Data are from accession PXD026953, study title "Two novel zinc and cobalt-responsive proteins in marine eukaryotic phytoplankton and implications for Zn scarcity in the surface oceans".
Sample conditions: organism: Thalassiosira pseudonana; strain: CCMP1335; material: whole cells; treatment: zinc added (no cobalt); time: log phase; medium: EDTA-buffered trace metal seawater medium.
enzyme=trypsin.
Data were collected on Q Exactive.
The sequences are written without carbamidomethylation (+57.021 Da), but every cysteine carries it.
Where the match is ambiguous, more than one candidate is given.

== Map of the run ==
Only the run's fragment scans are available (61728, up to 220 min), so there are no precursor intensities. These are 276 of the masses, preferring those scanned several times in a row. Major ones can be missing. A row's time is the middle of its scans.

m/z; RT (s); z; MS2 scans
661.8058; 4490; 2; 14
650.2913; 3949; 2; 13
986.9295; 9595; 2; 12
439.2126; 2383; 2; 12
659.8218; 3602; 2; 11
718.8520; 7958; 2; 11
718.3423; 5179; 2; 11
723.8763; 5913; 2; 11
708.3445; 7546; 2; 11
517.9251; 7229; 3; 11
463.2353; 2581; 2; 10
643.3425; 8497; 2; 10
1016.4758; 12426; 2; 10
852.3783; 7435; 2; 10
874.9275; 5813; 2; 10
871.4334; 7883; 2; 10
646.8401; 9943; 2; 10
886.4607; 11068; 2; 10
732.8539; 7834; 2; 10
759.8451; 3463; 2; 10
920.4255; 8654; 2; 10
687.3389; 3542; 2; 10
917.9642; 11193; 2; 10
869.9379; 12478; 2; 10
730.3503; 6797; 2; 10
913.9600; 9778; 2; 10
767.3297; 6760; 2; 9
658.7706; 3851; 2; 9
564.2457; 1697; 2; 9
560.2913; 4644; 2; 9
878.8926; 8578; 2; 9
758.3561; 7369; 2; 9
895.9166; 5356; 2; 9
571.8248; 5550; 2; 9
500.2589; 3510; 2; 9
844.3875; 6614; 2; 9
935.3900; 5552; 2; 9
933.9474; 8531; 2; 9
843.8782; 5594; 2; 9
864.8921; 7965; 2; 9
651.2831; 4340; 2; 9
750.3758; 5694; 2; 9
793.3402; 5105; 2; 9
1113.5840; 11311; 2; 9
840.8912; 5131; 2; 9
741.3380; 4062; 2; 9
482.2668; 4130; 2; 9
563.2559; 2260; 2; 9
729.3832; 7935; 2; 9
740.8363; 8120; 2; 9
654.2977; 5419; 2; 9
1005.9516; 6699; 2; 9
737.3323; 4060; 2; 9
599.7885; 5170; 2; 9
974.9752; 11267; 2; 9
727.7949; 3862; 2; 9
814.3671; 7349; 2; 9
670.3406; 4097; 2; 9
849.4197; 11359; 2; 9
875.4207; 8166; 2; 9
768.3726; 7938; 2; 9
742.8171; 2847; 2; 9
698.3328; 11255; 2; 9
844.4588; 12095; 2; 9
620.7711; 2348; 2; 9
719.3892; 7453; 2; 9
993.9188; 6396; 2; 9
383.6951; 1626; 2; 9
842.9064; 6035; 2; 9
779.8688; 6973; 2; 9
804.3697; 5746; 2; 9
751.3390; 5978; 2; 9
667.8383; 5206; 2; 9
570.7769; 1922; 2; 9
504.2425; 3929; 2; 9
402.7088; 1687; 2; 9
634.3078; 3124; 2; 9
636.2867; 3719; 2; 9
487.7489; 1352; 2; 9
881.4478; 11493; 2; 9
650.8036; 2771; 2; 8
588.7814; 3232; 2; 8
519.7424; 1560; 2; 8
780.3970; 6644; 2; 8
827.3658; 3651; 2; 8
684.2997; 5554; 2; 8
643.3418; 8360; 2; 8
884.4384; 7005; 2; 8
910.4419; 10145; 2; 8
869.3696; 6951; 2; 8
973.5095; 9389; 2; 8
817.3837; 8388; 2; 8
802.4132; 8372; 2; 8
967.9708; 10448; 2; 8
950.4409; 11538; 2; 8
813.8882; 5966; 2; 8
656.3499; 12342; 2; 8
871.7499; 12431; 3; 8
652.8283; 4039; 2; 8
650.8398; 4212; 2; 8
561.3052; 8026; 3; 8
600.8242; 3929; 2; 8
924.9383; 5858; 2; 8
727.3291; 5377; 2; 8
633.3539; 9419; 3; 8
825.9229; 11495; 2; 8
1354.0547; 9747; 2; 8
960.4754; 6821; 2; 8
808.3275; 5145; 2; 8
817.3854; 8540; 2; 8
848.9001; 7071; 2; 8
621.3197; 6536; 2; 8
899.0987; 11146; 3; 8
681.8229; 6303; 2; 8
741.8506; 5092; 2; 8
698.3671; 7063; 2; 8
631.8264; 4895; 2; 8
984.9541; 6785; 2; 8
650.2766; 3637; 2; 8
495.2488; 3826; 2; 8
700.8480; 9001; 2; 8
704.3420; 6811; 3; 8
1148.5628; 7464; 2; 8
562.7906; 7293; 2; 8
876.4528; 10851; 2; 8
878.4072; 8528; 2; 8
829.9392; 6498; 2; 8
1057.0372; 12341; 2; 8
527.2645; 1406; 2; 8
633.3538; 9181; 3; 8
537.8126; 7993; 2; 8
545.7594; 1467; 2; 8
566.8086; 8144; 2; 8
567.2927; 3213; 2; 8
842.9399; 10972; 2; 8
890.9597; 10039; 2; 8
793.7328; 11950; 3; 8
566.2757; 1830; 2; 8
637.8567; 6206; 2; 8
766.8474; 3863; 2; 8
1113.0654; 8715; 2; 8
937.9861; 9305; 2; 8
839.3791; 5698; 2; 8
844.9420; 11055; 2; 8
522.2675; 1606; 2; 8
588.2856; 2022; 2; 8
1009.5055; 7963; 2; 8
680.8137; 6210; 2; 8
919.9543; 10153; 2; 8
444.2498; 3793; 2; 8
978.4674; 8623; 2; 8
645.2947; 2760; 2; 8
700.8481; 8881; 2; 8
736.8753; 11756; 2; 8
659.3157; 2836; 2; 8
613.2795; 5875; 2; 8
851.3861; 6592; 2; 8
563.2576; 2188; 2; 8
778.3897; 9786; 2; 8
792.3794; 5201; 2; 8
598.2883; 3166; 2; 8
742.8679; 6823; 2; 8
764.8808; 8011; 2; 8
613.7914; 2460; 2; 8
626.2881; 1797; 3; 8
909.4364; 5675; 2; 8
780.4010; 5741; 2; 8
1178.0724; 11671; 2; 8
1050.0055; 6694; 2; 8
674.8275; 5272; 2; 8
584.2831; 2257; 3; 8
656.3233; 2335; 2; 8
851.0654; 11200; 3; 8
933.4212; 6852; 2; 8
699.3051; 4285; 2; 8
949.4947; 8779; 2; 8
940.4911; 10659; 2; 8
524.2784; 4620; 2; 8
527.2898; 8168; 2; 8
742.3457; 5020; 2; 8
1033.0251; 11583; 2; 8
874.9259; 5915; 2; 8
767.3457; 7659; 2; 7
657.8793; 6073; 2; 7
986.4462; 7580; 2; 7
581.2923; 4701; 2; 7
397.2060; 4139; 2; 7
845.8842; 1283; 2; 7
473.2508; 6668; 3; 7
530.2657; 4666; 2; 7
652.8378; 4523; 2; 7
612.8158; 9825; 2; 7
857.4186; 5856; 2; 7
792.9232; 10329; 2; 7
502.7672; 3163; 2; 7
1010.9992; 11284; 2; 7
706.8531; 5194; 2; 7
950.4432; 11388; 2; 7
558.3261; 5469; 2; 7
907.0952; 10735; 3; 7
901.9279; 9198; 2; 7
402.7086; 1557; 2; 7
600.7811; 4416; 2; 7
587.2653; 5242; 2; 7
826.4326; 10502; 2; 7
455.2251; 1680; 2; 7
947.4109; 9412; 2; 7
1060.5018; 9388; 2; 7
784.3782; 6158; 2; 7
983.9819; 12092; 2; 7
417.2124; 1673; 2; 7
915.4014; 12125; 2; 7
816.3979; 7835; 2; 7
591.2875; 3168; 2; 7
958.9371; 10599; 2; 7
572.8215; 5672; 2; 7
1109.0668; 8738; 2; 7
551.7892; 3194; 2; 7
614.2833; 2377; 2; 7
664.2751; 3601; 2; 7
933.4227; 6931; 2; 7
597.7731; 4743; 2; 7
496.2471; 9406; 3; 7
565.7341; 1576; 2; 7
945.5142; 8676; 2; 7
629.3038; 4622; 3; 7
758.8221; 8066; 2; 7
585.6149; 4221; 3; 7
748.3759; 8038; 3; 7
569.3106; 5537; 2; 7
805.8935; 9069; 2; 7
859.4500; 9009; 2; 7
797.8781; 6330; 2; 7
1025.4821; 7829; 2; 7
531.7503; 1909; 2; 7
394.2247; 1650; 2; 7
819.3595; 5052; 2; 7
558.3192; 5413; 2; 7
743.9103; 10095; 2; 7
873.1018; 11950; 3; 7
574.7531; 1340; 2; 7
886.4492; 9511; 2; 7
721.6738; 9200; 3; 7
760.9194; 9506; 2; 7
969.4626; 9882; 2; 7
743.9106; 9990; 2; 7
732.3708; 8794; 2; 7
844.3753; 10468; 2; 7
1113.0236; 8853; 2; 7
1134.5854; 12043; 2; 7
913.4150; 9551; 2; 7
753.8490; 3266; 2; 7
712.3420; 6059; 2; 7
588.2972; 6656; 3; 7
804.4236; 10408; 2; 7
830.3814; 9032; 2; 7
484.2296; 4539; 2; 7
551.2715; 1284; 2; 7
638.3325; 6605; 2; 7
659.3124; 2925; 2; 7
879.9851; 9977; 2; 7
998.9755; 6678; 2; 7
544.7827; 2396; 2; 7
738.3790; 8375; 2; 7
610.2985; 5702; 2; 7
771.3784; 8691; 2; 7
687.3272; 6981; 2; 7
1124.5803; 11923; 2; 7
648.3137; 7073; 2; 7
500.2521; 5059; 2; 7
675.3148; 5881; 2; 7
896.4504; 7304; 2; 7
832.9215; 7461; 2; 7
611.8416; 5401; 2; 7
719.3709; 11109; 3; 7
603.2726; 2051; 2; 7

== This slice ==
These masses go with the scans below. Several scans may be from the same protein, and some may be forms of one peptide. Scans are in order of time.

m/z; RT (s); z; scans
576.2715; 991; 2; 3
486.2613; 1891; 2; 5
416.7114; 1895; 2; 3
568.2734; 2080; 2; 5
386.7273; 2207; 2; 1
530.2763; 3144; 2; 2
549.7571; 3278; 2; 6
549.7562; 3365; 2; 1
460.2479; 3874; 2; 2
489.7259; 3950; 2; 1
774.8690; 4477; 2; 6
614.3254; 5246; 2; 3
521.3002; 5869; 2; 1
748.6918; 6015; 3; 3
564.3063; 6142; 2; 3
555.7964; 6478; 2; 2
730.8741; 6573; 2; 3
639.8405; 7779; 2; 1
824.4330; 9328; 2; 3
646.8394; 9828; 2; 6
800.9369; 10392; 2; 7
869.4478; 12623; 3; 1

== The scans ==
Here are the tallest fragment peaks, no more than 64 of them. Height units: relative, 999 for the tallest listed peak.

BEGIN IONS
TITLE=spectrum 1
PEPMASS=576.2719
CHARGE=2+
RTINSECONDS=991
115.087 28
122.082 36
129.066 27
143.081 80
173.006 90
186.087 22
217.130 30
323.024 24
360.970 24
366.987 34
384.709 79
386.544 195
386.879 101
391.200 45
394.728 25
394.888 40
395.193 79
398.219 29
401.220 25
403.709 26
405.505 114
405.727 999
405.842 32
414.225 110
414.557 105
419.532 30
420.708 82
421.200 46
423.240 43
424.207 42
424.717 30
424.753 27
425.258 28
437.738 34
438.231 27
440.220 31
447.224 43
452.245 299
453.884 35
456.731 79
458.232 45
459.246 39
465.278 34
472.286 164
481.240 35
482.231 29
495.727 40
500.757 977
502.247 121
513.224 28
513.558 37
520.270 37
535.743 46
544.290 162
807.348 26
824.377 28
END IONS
Explained peaks: 395.193 y3+ | 482.231 y4+ | 824.377 y7+ | 143.081 b2+ | 807.348 y7-NH3+ | 115.087 a2+
Candidate peptides:
  AAGQDQVSM(ox)TK | high
Protein: Transmembrane 9 superfamily member (THAPSDRAFT_40496, B8C0G6, Thalassiosira pseudonana)

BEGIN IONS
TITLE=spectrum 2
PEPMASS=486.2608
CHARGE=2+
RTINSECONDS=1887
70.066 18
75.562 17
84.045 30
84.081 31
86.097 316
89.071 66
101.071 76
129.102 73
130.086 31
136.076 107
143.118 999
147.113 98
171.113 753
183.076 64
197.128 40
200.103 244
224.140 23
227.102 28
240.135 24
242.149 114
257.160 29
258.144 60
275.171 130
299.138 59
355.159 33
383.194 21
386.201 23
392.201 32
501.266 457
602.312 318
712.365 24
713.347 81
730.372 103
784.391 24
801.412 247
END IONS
Explained peaks: 147.113 y1+ | 275.171 y2+ | 501.266 y4+ | 602.312 y5+ | 730.372 y6+ | 801.412 y7+ | 171.113 b2+ | 242.149 b3+ | 129.102 y1-H2O+ | 130.086 y1-NH3+ | 257.160 y2-H2O+ | 258.144 y2-NH3+ | 386.201 y3-H2O+ | 712.365 y6-H2O+ | 713.347 y6-NH3+ | 392.201 y7-H2O++ | 224.140 b3-H2O+ | 143.118 a2+ | 200.103 int. AQ | 227.102 int. PE | 355.159 int. PEQ | 70.066 P immonium | 84.045 E-H2O immonium | 84.081 K-NH3 immonium | 86.097 L/I immonium | 101.071 Q immonium
Candidate peptides:
  GLAQTPEQK | very high
Protein: Uncharacterized protein (THAPSDRAFT_20603, B8BSY9, Thalassiosira pseudonana)

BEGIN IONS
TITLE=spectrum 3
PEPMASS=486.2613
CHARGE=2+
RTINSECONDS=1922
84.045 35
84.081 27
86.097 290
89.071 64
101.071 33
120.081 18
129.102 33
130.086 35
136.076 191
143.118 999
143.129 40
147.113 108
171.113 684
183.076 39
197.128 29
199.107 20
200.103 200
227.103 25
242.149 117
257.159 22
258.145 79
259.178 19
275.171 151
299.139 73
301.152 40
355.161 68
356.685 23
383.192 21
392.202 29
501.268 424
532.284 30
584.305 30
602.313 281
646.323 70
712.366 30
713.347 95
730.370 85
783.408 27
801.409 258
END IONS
Same precursor as scan 2. Shared peaks include that scan's b2+, b3+, y1+, y2+, y4+, y5+, y6+ and y7+.
Explained peaks: 147.113 y1+ | 275.171 y2+ | 501.268 y4+ | 602.313 y5+ | 730.370 y6+ | 801.409 y7+ | 171.113 b2+ | 242.149 b3+ | 129.102 y1-H2O+ | 130.086 y1-NH3+ | 257.159 y2-H2O+ | 258.145 y2-NH3+ | 584.305 y5-H2O+ | 712.366 y6-H2O+ | 713.347 y6-NH3+ | 356.685 y6-H2O++ | 392.202 y7-H2O++ | 143.118 a2+ | 199.107 int. TP | 200.103 int. AQ | 227.103 int. PE | 301.152 int. AQT | 355.161 int. PEQ | 84.045 E-H2O immonium | 84.081 K-NH3 immonium | 86.097 L/I immonium | 101.071 Q immonium
Candidate peptides:
  GLAQTPEQK | very high
Protein: Uncharacterized protein (THAPSDRAFT_20603, B8BSY9, Thalassiosira pseudonana)

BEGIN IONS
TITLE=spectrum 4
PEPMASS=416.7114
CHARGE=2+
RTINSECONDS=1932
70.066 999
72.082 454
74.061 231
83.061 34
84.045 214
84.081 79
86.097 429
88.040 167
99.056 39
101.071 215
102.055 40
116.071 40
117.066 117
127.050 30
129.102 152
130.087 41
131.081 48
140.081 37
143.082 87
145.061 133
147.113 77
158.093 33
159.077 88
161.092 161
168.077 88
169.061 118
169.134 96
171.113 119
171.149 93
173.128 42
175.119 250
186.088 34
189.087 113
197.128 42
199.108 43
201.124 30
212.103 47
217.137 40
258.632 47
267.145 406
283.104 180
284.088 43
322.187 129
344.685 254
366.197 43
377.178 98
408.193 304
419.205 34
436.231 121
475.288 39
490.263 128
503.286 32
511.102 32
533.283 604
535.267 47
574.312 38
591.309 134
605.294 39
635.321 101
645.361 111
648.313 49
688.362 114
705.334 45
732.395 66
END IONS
Explained peaks: 175.119 y1+ | 377.178 y3+ | 490.263 y4+ | 591.309 y5+ | 688.362 y6+ | 344.685 y6++ | 145.061 b2+ | 158.093 y1-NH3+ | 127.050 b2-H2O+ | 117.066 a2+ | 70.066 P immonium | 74.061 T immonium | 86.097 L/I immonium | 88.040 D immonium
Candidate peptides:
  GSPTLSDR | very high
Protein: Uncharacterized protein (THAPSDRAFT_268713, B8BZQ3, Thalassiosira pseudonana)

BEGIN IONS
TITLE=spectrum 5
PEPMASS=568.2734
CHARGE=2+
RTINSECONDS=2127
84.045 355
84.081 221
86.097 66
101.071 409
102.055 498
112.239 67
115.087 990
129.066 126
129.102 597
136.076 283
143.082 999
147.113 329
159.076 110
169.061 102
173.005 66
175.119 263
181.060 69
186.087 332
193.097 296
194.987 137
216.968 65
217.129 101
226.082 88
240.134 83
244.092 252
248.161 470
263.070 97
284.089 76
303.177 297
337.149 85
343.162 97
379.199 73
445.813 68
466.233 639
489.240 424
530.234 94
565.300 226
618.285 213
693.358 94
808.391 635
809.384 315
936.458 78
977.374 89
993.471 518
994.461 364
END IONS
Against scan 1, this peptide measures about 16.00 Da lighter. Shared peaks include scan 1's b2+. Moved by the same mass: scan 1's y3+ to 379.199, y4+ to 466.233, y7+ to 808.391.
Explained peaks: 147.113 y1+ | 248.161 y2+ | 379.199 y3+ | 466.233 y4+ | 565.300 y5+ | 693.358 y6+ | 808.391 y7+ | 936.458 y8+ | 993.471 y9+ | 143.082 b2+ | 129.102 y1-H2O+ | 115.087 a2+ | 129.066 int. AG | 186.087 int. GQ | 244.092 int. QD | 343.162 int. DQV | 84.045 Q-NH3 immonium | 84.081 K-NH3 immonium | 101.071 Q immonium
Candidate peptides:
  AAGQDQVSMTK | very high
Protein: Transmembrane 9 superfamily member (THAPSDRAFT_40496, B8C0G6, Thalassiosira pseudonana)

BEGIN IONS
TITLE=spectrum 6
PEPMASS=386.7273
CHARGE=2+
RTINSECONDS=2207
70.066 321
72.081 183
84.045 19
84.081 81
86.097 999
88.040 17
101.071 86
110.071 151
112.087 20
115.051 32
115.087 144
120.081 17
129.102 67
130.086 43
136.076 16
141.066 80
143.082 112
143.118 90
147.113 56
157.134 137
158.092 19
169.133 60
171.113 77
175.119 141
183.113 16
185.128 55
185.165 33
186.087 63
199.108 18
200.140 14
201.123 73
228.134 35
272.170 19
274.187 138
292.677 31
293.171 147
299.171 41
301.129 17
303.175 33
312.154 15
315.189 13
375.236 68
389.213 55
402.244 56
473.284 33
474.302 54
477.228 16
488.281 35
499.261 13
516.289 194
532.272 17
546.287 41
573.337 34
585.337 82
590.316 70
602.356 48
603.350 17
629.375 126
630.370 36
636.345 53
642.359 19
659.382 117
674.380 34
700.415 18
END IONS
Explained peaks: 175.119 y1+ | 303.175 y2+ | 402.244 y3+ | 516.289 y4+ | 629.375 y5+ | 315.189 y5++ | 700.415 y6+ | 143.082 b2+ | 158.092 y1-NH3+ | 499.261 y4-NH3+ | 115.087 a2+ | 157.134 int. AI-CO | 185.128 int. AI | 200.140 int. IN-CO | 228.134 int. IN | 299.171 int. AIN | 72.081 V immonium | 84.045 Q-NH3 immonium | 86.097 L/I immonium | 101.071 Q immonium | 112.087 R-NH3 immonium
Candidate peptides:
  AAINVQR via the M+1 peak | very high
Protein: Uncharacterized protein (THAPSDRAFT_268713, B8BZQ3, Thalassiosira pseudonana)

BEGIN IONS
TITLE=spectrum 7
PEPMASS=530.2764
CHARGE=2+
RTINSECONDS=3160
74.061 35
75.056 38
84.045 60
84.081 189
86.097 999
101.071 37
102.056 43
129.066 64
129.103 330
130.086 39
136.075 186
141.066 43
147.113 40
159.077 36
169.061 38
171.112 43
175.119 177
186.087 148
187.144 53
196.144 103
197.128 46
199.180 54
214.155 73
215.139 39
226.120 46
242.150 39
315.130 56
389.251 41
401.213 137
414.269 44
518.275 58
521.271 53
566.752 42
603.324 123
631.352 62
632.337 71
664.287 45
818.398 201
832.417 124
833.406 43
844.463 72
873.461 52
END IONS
Explained peaks: 175.119 y1+ | 389.251 y3+ | 632.337 y5+ | 818.398 y7+ | 242.150 b2+ | 101.071 a1+ | 214.155 a2+ | 521.271 precursor-H2O++ | 187.144 int. IT-CO | 197.128 int. IT-H2O | 215.139 int. IT | 74.061 T immonium | 84.045 E-H2O immonium | 86.097 L/I immonium | 102.056 E immonium
Candidate peptides:
  QLADNEITR | high
Protein: VTC domain-containing protein (THAPSDRAFT_43150, B8CGM0, Thalassiosira pseudonana)

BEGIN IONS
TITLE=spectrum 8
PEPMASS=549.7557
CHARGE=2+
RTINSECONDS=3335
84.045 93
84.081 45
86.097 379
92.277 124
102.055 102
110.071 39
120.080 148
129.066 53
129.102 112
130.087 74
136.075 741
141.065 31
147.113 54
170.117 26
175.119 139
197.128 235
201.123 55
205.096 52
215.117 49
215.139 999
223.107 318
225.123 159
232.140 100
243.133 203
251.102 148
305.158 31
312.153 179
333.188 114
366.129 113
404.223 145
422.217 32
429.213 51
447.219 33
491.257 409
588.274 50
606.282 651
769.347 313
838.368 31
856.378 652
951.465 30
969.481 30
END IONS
Explained peaks: 175.119 y1+ | 232.140 y2+ | 333.188 y3+ | 404.223 y4+ | 491.257 y5+ | 606.282 y6+ | 769.347 y7+ | 856.378 y8+ | 243.133 b2+ | 588.274 y6-H2O+ | 838.368 y8-H2O+ | 225.123 b2-H2O+ | 312.153 b3-H2O+ | 102.055 a1+ | 215.139 a2+ | 201.123 int. LS | 223.107 int. SY-CO | 251.102 int. SY | 366.129 int. SYD | 84.045 E-H2O immonium | 86.097 L/I immonium | 136.075 Y immonium
Candidate peptides:
  ELSYDSATGR | very high
Protein: Uncharacterized protein (THAPSDRAFT_268713, B8BZQ3, Thalassiosira pseudonana)

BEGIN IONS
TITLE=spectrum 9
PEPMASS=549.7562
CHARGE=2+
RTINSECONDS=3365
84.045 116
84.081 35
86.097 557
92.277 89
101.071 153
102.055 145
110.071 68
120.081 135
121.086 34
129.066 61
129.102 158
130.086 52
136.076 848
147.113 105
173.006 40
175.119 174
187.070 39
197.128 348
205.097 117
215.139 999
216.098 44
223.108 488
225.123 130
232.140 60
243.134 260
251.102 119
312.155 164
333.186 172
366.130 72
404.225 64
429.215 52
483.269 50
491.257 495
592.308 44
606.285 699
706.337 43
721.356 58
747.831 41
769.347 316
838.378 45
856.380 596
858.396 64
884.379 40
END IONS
Same precursor as scan 8. Recurring here: scan 8's y1+, y2+, y3+, y4+, y5+, y6+, y7+ and y8+.
Explained peaks: 175.119 y1+ | 232.140 y2+ | 333.186 y3+ | 404.225 y4+ | 491.257 y5+ | 606.285 y6+ | 769.347 y7+ | 856.380 y8+ | 243.134 b2+ | 225.123 b2-H2O+ | 312.155 b3-H2O+ | 102.055 a1+ | 215.139 a2+ | 223.108 int. SY-CO | 251.102 int. SY | 366.130 int. SYD | 84.045 E-H2O immonium | 86.097 L/I immonium | 136.076 Y immonium
Candidate peptides:
  ELSYDSATGR | very high
Protein: Uncharacterized protein (THAPSDRAFT_268713, B8BZQ3, Thalassiosira pseudonana)

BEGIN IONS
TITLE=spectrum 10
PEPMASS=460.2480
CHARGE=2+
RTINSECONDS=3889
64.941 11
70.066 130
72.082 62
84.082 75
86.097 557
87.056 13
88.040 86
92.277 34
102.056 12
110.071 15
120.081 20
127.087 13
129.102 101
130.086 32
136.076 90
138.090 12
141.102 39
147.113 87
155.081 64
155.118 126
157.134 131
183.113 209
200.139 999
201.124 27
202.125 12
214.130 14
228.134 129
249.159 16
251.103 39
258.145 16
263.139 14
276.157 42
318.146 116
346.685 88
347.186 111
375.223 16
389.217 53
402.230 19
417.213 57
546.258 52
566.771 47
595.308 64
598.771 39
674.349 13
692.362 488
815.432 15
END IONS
Explained peaks: 147.113 y1+ | 276.157 y2+ | 375.223 y3+ | 595.308 y5+ | 692.362 y6+ | 346.685 y6++ | 228.134 b2+ | 129.102 y1-H2O+ | 130.086 y1-NH3+ | 258.145 y2-H2O+ | 674.349 y6-H2O+ | 87.056 a1+ | 200.139 a2+ | 127.087 int. PG-CO | 155.081 int. PG | 263.139 int. YV | 318.146 int. PGY | 417.213 int. PGYV | 546.258 int. PGYVE | 70.066 P immonium | 72.082 V immonium | 84.082 K-NH3 immonium | 86.097 L/I immonium | 102.056 E immonium | 136.076 Y immonium
Candidate peptides:
  NLPGYVEK | very high
Protein: Uncharacterized protein (THAPSDRAFT_20603, B8BSY9, Thalassiosira pseudonana)

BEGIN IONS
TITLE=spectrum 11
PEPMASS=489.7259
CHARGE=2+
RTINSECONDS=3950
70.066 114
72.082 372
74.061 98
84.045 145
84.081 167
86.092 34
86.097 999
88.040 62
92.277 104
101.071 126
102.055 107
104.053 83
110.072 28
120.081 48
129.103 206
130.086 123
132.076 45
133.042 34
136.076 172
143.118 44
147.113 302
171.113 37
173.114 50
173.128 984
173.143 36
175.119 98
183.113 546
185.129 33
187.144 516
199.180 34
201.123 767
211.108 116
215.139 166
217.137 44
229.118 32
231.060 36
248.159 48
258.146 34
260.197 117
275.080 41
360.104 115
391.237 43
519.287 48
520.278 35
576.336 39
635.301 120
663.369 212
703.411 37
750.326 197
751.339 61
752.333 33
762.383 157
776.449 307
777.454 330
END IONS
Explained peaks: 147.113 y1+ | 260.197 y2+ | 391.237 y3+ | 520.278 y4+ | 635.301 y5+ | 750.326 y6+ | 229.118 b2+ | 129.103 y1-H2O+ | 130.086 y1-NH3+ | 211.108 b2-H2O+ | 102.055 a1+ | 201.123 a2+ | 360.104 int. DDE | 72.082 V immonium | 84.045 E-H2O immonium | 84.081 K-NH3 immonium | 86.097 L/I immonium | 88.040 D immonium | 104.053 M immonium
Candidate peptides:
  EVDDEMLK | very high
Protein: Tubulin beta chain (TUB3, B8BRR6, Thalassiosira pseudonana)

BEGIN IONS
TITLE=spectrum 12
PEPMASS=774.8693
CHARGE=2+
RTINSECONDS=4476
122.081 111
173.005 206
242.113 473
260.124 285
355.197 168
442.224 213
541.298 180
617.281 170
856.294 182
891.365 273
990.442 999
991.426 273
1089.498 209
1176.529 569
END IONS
Explained peaks: 617.281 y5+ | 891.365 y7+ | 990.442 y8+ | 1089.498 y9+ | 1176.529 y10+ | 260.124 b3+ | 242.113 b3-H2O+ | 355.197 b4-H2O+ | 442.224 b5-H2O+ | 541.298 b6-H2O+
Candidate peptides:
  TGTLSVVCNSPEER | high
Protein: aspartate transaminase (AAT2, B8BQR8, Thalassiosira pseudonana)

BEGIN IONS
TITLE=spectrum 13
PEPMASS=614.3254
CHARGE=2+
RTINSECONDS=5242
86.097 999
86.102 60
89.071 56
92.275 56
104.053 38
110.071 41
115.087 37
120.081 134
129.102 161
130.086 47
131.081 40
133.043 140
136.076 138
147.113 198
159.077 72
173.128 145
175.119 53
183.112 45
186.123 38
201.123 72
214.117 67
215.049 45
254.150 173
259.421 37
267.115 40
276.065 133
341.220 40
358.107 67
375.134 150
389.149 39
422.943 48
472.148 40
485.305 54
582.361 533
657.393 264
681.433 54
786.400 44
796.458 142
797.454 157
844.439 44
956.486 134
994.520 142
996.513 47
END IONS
Explained peaks: 147.113 y1+ | 485.305 y5+ | 582.361 y6+ | 681.433 y7+ | 341.220 y7++ | 796.458 y8+ | 956.486 y9+ | 159.077 b2+ | 129.102 y1-H2O+ | 130.086 y1-NH3+ | 254.150 b3-H2O+ | 131.081 a2+ | 173.128 int. SI-CO | 183.112 int. SI-H2O | 201.123 int. SI | 276.065 int. CD | 375.134 int. CDV | 389.149 int. ICD | 86.097 L/I immonium | 133.043 C(cam) immonium
Candidate peptides:
  ASICDVPPAGLK | very high
Protein: Tubulin beta chain (TUB3, B8BRR6, Thalassiosira pseudonana)

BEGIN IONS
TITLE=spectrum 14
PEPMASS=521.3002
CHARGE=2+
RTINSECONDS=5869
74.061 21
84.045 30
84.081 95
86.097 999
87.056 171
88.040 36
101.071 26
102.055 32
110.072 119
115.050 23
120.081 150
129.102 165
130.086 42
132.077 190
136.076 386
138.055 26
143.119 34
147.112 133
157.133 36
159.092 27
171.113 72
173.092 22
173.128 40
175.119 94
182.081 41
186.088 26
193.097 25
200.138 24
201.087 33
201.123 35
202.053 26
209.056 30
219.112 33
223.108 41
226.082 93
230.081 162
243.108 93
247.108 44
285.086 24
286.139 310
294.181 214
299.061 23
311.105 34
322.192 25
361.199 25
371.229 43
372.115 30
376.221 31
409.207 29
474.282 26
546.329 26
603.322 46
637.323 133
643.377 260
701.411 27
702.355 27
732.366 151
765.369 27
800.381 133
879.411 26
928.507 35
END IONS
Explained peaks: 147.112 y1+ | 376.221 y3+ | 546.329 y5+ | 643.377 y6+ | 322.192 y6++ | 928.507 y9+ | 171.113 b2+ | 286.139 b3+ | 129.102 y1-H2O+ | 130.086 y1-NH3+ | 143.119 a2+ | 74.061 T immonium | 84.045 Q-NH3 immonium | 84.081 K-NH3 immonium | 86.097 L/I immonium | 88.040 D immonium | 101.071 Q immonium
Candidate peptides:
  LGDLPGLTQK | very high
Protein: Small ribosomal subunit protein uS4c (rps4, A0T0W7, Thalassiosira pseudonana)

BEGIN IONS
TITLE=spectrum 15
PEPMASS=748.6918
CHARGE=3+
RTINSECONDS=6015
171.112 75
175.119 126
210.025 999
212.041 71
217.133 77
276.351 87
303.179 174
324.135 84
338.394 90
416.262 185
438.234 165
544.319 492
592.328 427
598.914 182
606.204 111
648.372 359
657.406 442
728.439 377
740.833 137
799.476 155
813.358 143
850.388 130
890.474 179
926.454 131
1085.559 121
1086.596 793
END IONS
Explained peaks: 175.119 y1+ | 303.179 y2+ | 416.262 y3+ | 544.319 y4+ | 657.406 y5+ | 728.439 y6+ | 799.476 y7+ | 1085.559 y10+ | 324.135 b3+
Candidate peptides:
  EHGITGNGTYEGDNAALQLQR | high
Protein: Tubulin beta chain (TUB3, B8BRR6, Thalassiosira pseudonana)

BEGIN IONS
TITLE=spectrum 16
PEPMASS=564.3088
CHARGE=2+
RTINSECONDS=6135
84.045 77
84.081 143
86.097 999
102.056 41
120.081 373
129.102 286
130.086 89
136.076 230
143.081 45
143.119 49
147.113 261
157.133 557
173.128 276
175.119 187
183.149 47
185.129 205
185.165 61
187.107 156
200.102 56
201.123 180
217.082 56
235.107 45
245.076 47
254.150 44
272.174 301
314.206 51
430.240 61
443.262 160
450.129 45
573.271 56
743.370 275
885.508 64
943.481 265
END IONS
Explained peaks: 175.119 y1+ | 272.174 y2+ | 573.271 y5+ | 743.370 y7+ | 943.481 y9+ | 185.129 b2+ | 254.150 b3-H2O+ | 157.133 a2+ | 173.128 int. IS-CO | 201.123 int. IS | 217.082 int. DE-CO | 245.076 int. DE | 314.206 int. ISL | 84.045 E-H2O immonium | 86.097 L/I immonium | 102.056 E immonium
Candidate peptides:
  AISLGLDEGPR | moderate
Protein: MI domain-containing protein (THAPSDRAFT_264946, B8CGN8, Thalassiosira pseudonana), if the peptide is right

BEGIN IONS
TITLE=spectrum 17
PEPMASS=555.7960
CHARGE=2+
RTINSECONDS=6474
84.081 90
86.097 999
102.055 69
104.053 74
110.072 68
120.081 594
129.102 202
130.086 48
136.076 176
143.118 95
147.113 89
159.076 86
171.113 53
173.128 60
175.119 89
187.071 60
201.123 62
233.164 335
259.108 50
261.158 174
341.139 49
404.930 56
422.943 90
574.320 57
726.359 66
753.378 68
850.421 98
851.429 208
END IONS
Explained peaks: 147.113 y1+ | 261.158 b2+ | 753.378 b6+ | 850.421 b7+ | 129.102 y1-H2O+ | 130.086 y1-NH3+ | 233.164 a2+ | 84.081 K-NH3 immonium | 86.097 L/I immonium | 102.055 E immonium | 120.081 F immonium | 136.076 Y immonium
Candidate peptides:
  FIELYSPNK | low
  LFFESTPAAK | very low
Protein: Uncharacterized protein (CDEB00056_LOCUS11534, A0A7S3Q5U0, Chaetoceros debilis), if the peptide is right

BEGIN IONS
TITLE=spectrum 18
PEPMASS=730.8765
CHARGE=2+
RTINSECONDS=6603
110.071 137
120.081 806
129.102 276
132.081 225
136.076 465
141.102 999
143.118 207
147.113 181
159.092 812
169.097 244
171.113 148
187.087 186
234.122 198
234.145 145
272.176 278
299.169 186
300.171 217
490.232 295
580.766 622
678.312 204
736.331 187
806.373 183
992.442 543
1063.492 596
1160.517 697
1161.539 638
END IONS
Explained peaks: 147.113 y1+ | 490.232 y4+ | 678.312 y6+ | 1063.492 y10+ | 171.113 b2+ | 129.102 y1-H2O+ | 143.118 a2+
Candidate peptides:
  GLGGLASQVSTPMDK | high
Protein: Uncharacterized protein (THAPSDRAFT_4225, B8C199, Thalassiosira pseudonana)

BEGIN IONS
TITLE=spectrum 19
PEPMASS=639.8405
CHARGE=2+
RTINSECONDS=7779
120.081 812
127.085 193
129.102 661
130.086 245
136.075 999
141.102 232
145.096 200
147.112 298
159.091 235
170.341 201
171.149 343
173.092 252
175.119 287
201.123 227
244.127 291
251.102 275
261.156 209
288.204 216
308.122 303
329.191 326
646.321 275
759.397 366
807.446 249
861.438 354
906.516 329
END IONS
Explained peaks: nothing assigned
Candidate peptides: none found

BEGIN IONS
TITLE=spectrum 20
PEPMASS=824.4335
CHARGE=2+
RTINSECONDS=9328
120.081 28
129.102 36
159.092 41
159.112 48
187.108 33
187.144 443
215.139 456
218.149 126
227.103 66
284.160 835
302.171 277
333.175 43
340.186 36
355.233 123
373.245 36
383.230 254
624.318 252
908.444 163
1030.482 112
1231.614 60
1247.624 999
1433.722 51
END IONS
Explained peaks: 218.149 y2+ | 333.175 y3+ | 908.444 y8+ | 1247.624 y11+ | 624.318 y11++ | 1433.722 y13+ | 215.139 b2+ | 302.171 b3+ | 129.102 y1-H2O+ | 284.160 b3-H2O+ | 383.230 b4-H2O+ | 187.144 a2+ | 159.112 int. SV-CO | 187.108 int. SV | 227.103 int. PE | 340.186 int. PEL | 120.081 F immonium
Candidate peptides:
  TLSVPELTQQAFDAK | high
Protein: Tubulin beta chain (TUB3, B8BRR6, Thalassiosira pseudonana)

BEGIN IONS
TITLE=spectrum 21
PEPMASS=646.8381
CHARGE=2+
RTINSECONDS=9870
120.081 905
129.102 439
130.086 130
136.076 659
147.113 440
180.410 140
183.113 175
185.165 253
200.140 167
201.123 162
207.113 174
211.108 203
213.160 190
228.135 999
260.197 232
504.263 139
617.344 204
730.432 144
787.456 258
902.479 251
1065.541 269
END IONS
Explained peaks: 147.113 y1+ | 260.197 y2+ | 504.263 y4+ | 617.344 y5+ | 730.432 y6+ | 787.456 y7+ | 902.479 y8+ | 1065.541 y9+ | 228.135 b2+ | 129.102 y1-H2O+ | 130.086 y1-NH3+ | 211.108 b2-NH3+ | 200.140 a2+ | 136.076 Y immonium
Candidate peptides:
  LNYDGLIEDLK | very high
Protein: aspartate transaminase (AAT2, B8BQR8, Thalassiosira pseudonana)

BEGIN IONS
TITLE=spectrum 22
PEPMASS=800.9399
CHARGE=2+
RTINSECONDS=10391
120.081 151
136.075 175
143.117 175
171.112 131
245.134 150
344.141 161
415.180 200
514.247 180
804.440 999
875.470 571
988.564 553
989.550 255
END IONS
Explained peaks: 804.440 y7+ | 875.470 y8+ | 988.564 y9+ | 171.112 b2+ | 514.247 b5+ | 143.117 a2+ | 344.141 int. VDE | 120.081 F immonium
Candidate peptides:
  AVVDEVLAPAFLSNR | high
Protein: MI domain-containing protein (THAPSDRAFT_264946, B8CGN8, Thalassiosira pseudonana)

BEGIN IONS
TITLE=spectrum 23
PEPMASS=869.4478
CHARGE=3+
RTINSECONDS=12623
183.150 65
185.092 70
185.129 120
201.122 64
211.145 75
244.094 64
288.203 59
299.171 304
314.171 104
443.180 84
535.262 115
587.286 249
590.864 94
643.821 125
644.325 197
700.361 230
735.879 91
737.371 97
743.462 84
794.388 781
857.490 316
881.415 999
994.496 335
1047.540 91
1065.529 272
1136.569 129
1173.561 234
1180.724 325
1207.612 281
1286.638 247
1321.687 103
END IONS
Explained peaks: 288.203 y2+ | 535.262 y4+ | 737.371 y6+ | 794.388 y7+ | 881.415 y8+ | 994.496 y9+ | 1065.529 y10+ | 1136.569 y11+ | 1207.612 y12+ | 185.129 b2+ | 299.171 b3+ | 1173.561 b11+ | 1286.638 b12+ | 1047.540 y10-H2O+ | 185.092 int. PS | 201.122 int. IS
Candidate peptides:
  LANPSYGDLNQLIAAAISGTTCSLR | very high
Protein: Tubulin beta chain (TUB3, B8BRR6, Thalassiosira pseudonana)

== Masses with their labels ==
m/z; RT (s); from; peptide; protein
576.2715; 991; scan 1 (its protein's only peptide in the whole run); AAGQDQVSM(ox)TK; Transmembrane 9 superfamily member (B8C0G6) (rests on one peptide)
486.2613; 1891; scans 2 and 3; GLAQTPEQK; Uncharacterized protein (B8BSY9)
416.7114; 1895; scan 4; GSPTLSDR; Uncharacterized protein (B8BZQ3)
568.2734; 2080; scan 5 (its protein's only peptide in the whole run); AAGQDQVSMTK; Transmembrane 9 superfamily member (B8C0G6) (rests on one peptide)
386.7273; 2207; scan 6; AAINVQR via the M+1 peak; Uncharacterized protein (B8BZQ3)
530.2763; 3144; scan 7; QLADNEITR; VTC domain-containing protein (B8CGM0)
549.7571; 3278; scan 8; ELSYDSATGR; Uncharacterized protein (B8BZQ3)
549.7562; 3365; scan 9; ELSYDSATGR; Uncharacterized protein (B8BZQ3)
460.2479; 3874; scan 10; NLPGYVEK; Uncharacterized protein (B8BSY9)
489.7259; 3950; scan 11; EVDDEMLK; TUB3
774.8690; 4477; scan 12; TGTLSVVCNSPEER; AAT2
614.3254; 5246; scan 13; ASICDVPPAGLK; TUB3
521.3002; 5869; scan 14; LGDLPGLTQK; rps4
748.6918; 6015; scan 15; EHGITGNGTYEGDNAALQLQR; TUB3
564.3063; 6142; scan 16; AISLGLDEGPR (uncertain); MI domain-containing protein (B8CGN8), if the peptide is right
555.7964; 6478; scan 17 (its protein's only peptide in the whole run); FIELYSPNK (only a guess); Uncharacterized protein (A0A7S3Q5U0), if the peptide is right (rests on one peptide)
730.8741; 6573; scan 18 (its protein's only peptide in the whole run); GLGGLASQVSTPMDK; Uncharacterized protein (B8C199) (rests on one peptide)
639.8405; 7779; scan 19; unassigned; -
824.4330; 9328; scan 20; TLSVPELTQQAFDAK; TUB3
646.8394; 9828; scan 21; LNYDGLIEDLK; AAT2
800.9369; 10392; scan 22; AVVDEVLAPAFLSNR; MI domain-containing protein (B8CGN8)
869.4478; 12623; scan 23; LANPSYGDLNQLIAAAISGTTCSLR; TUB3

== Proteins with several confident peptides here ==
- Scans 2, 3 and 10: 2 peptides of Uncharacterized protein (THAPSDRAFT_20603, B8BSY9, Thalassiosira pseudonana). These scans cover residues 130-137 and 160-168 of its 211 residues.
- Scans 4, 6, 8 and 9: 3 peptides of Uncharacterized protein (THAPSDRAFT_268713, B8BZQ3, Thalassiosira pseudonana). These scans cover residues 60-69, 162-169 and 309-315 of its 327 residues.
- Scans 11, 13, 15, 20 and 23: 5 peptides of Tubulin beta chain (TUB3, B8BRR6, Thalassiosira pseudonana). These scans cover residues 27-47, 218-242, 284-298, 326-333 and 352-363 of its 449 residues.
- Scans 12 and 21: 2 peptides of aspartate transaminase (AAT2, B8BQR8, Thalassiosira pseudonana). These scans cover residues 169-179 and 268-281 of its 416 residues.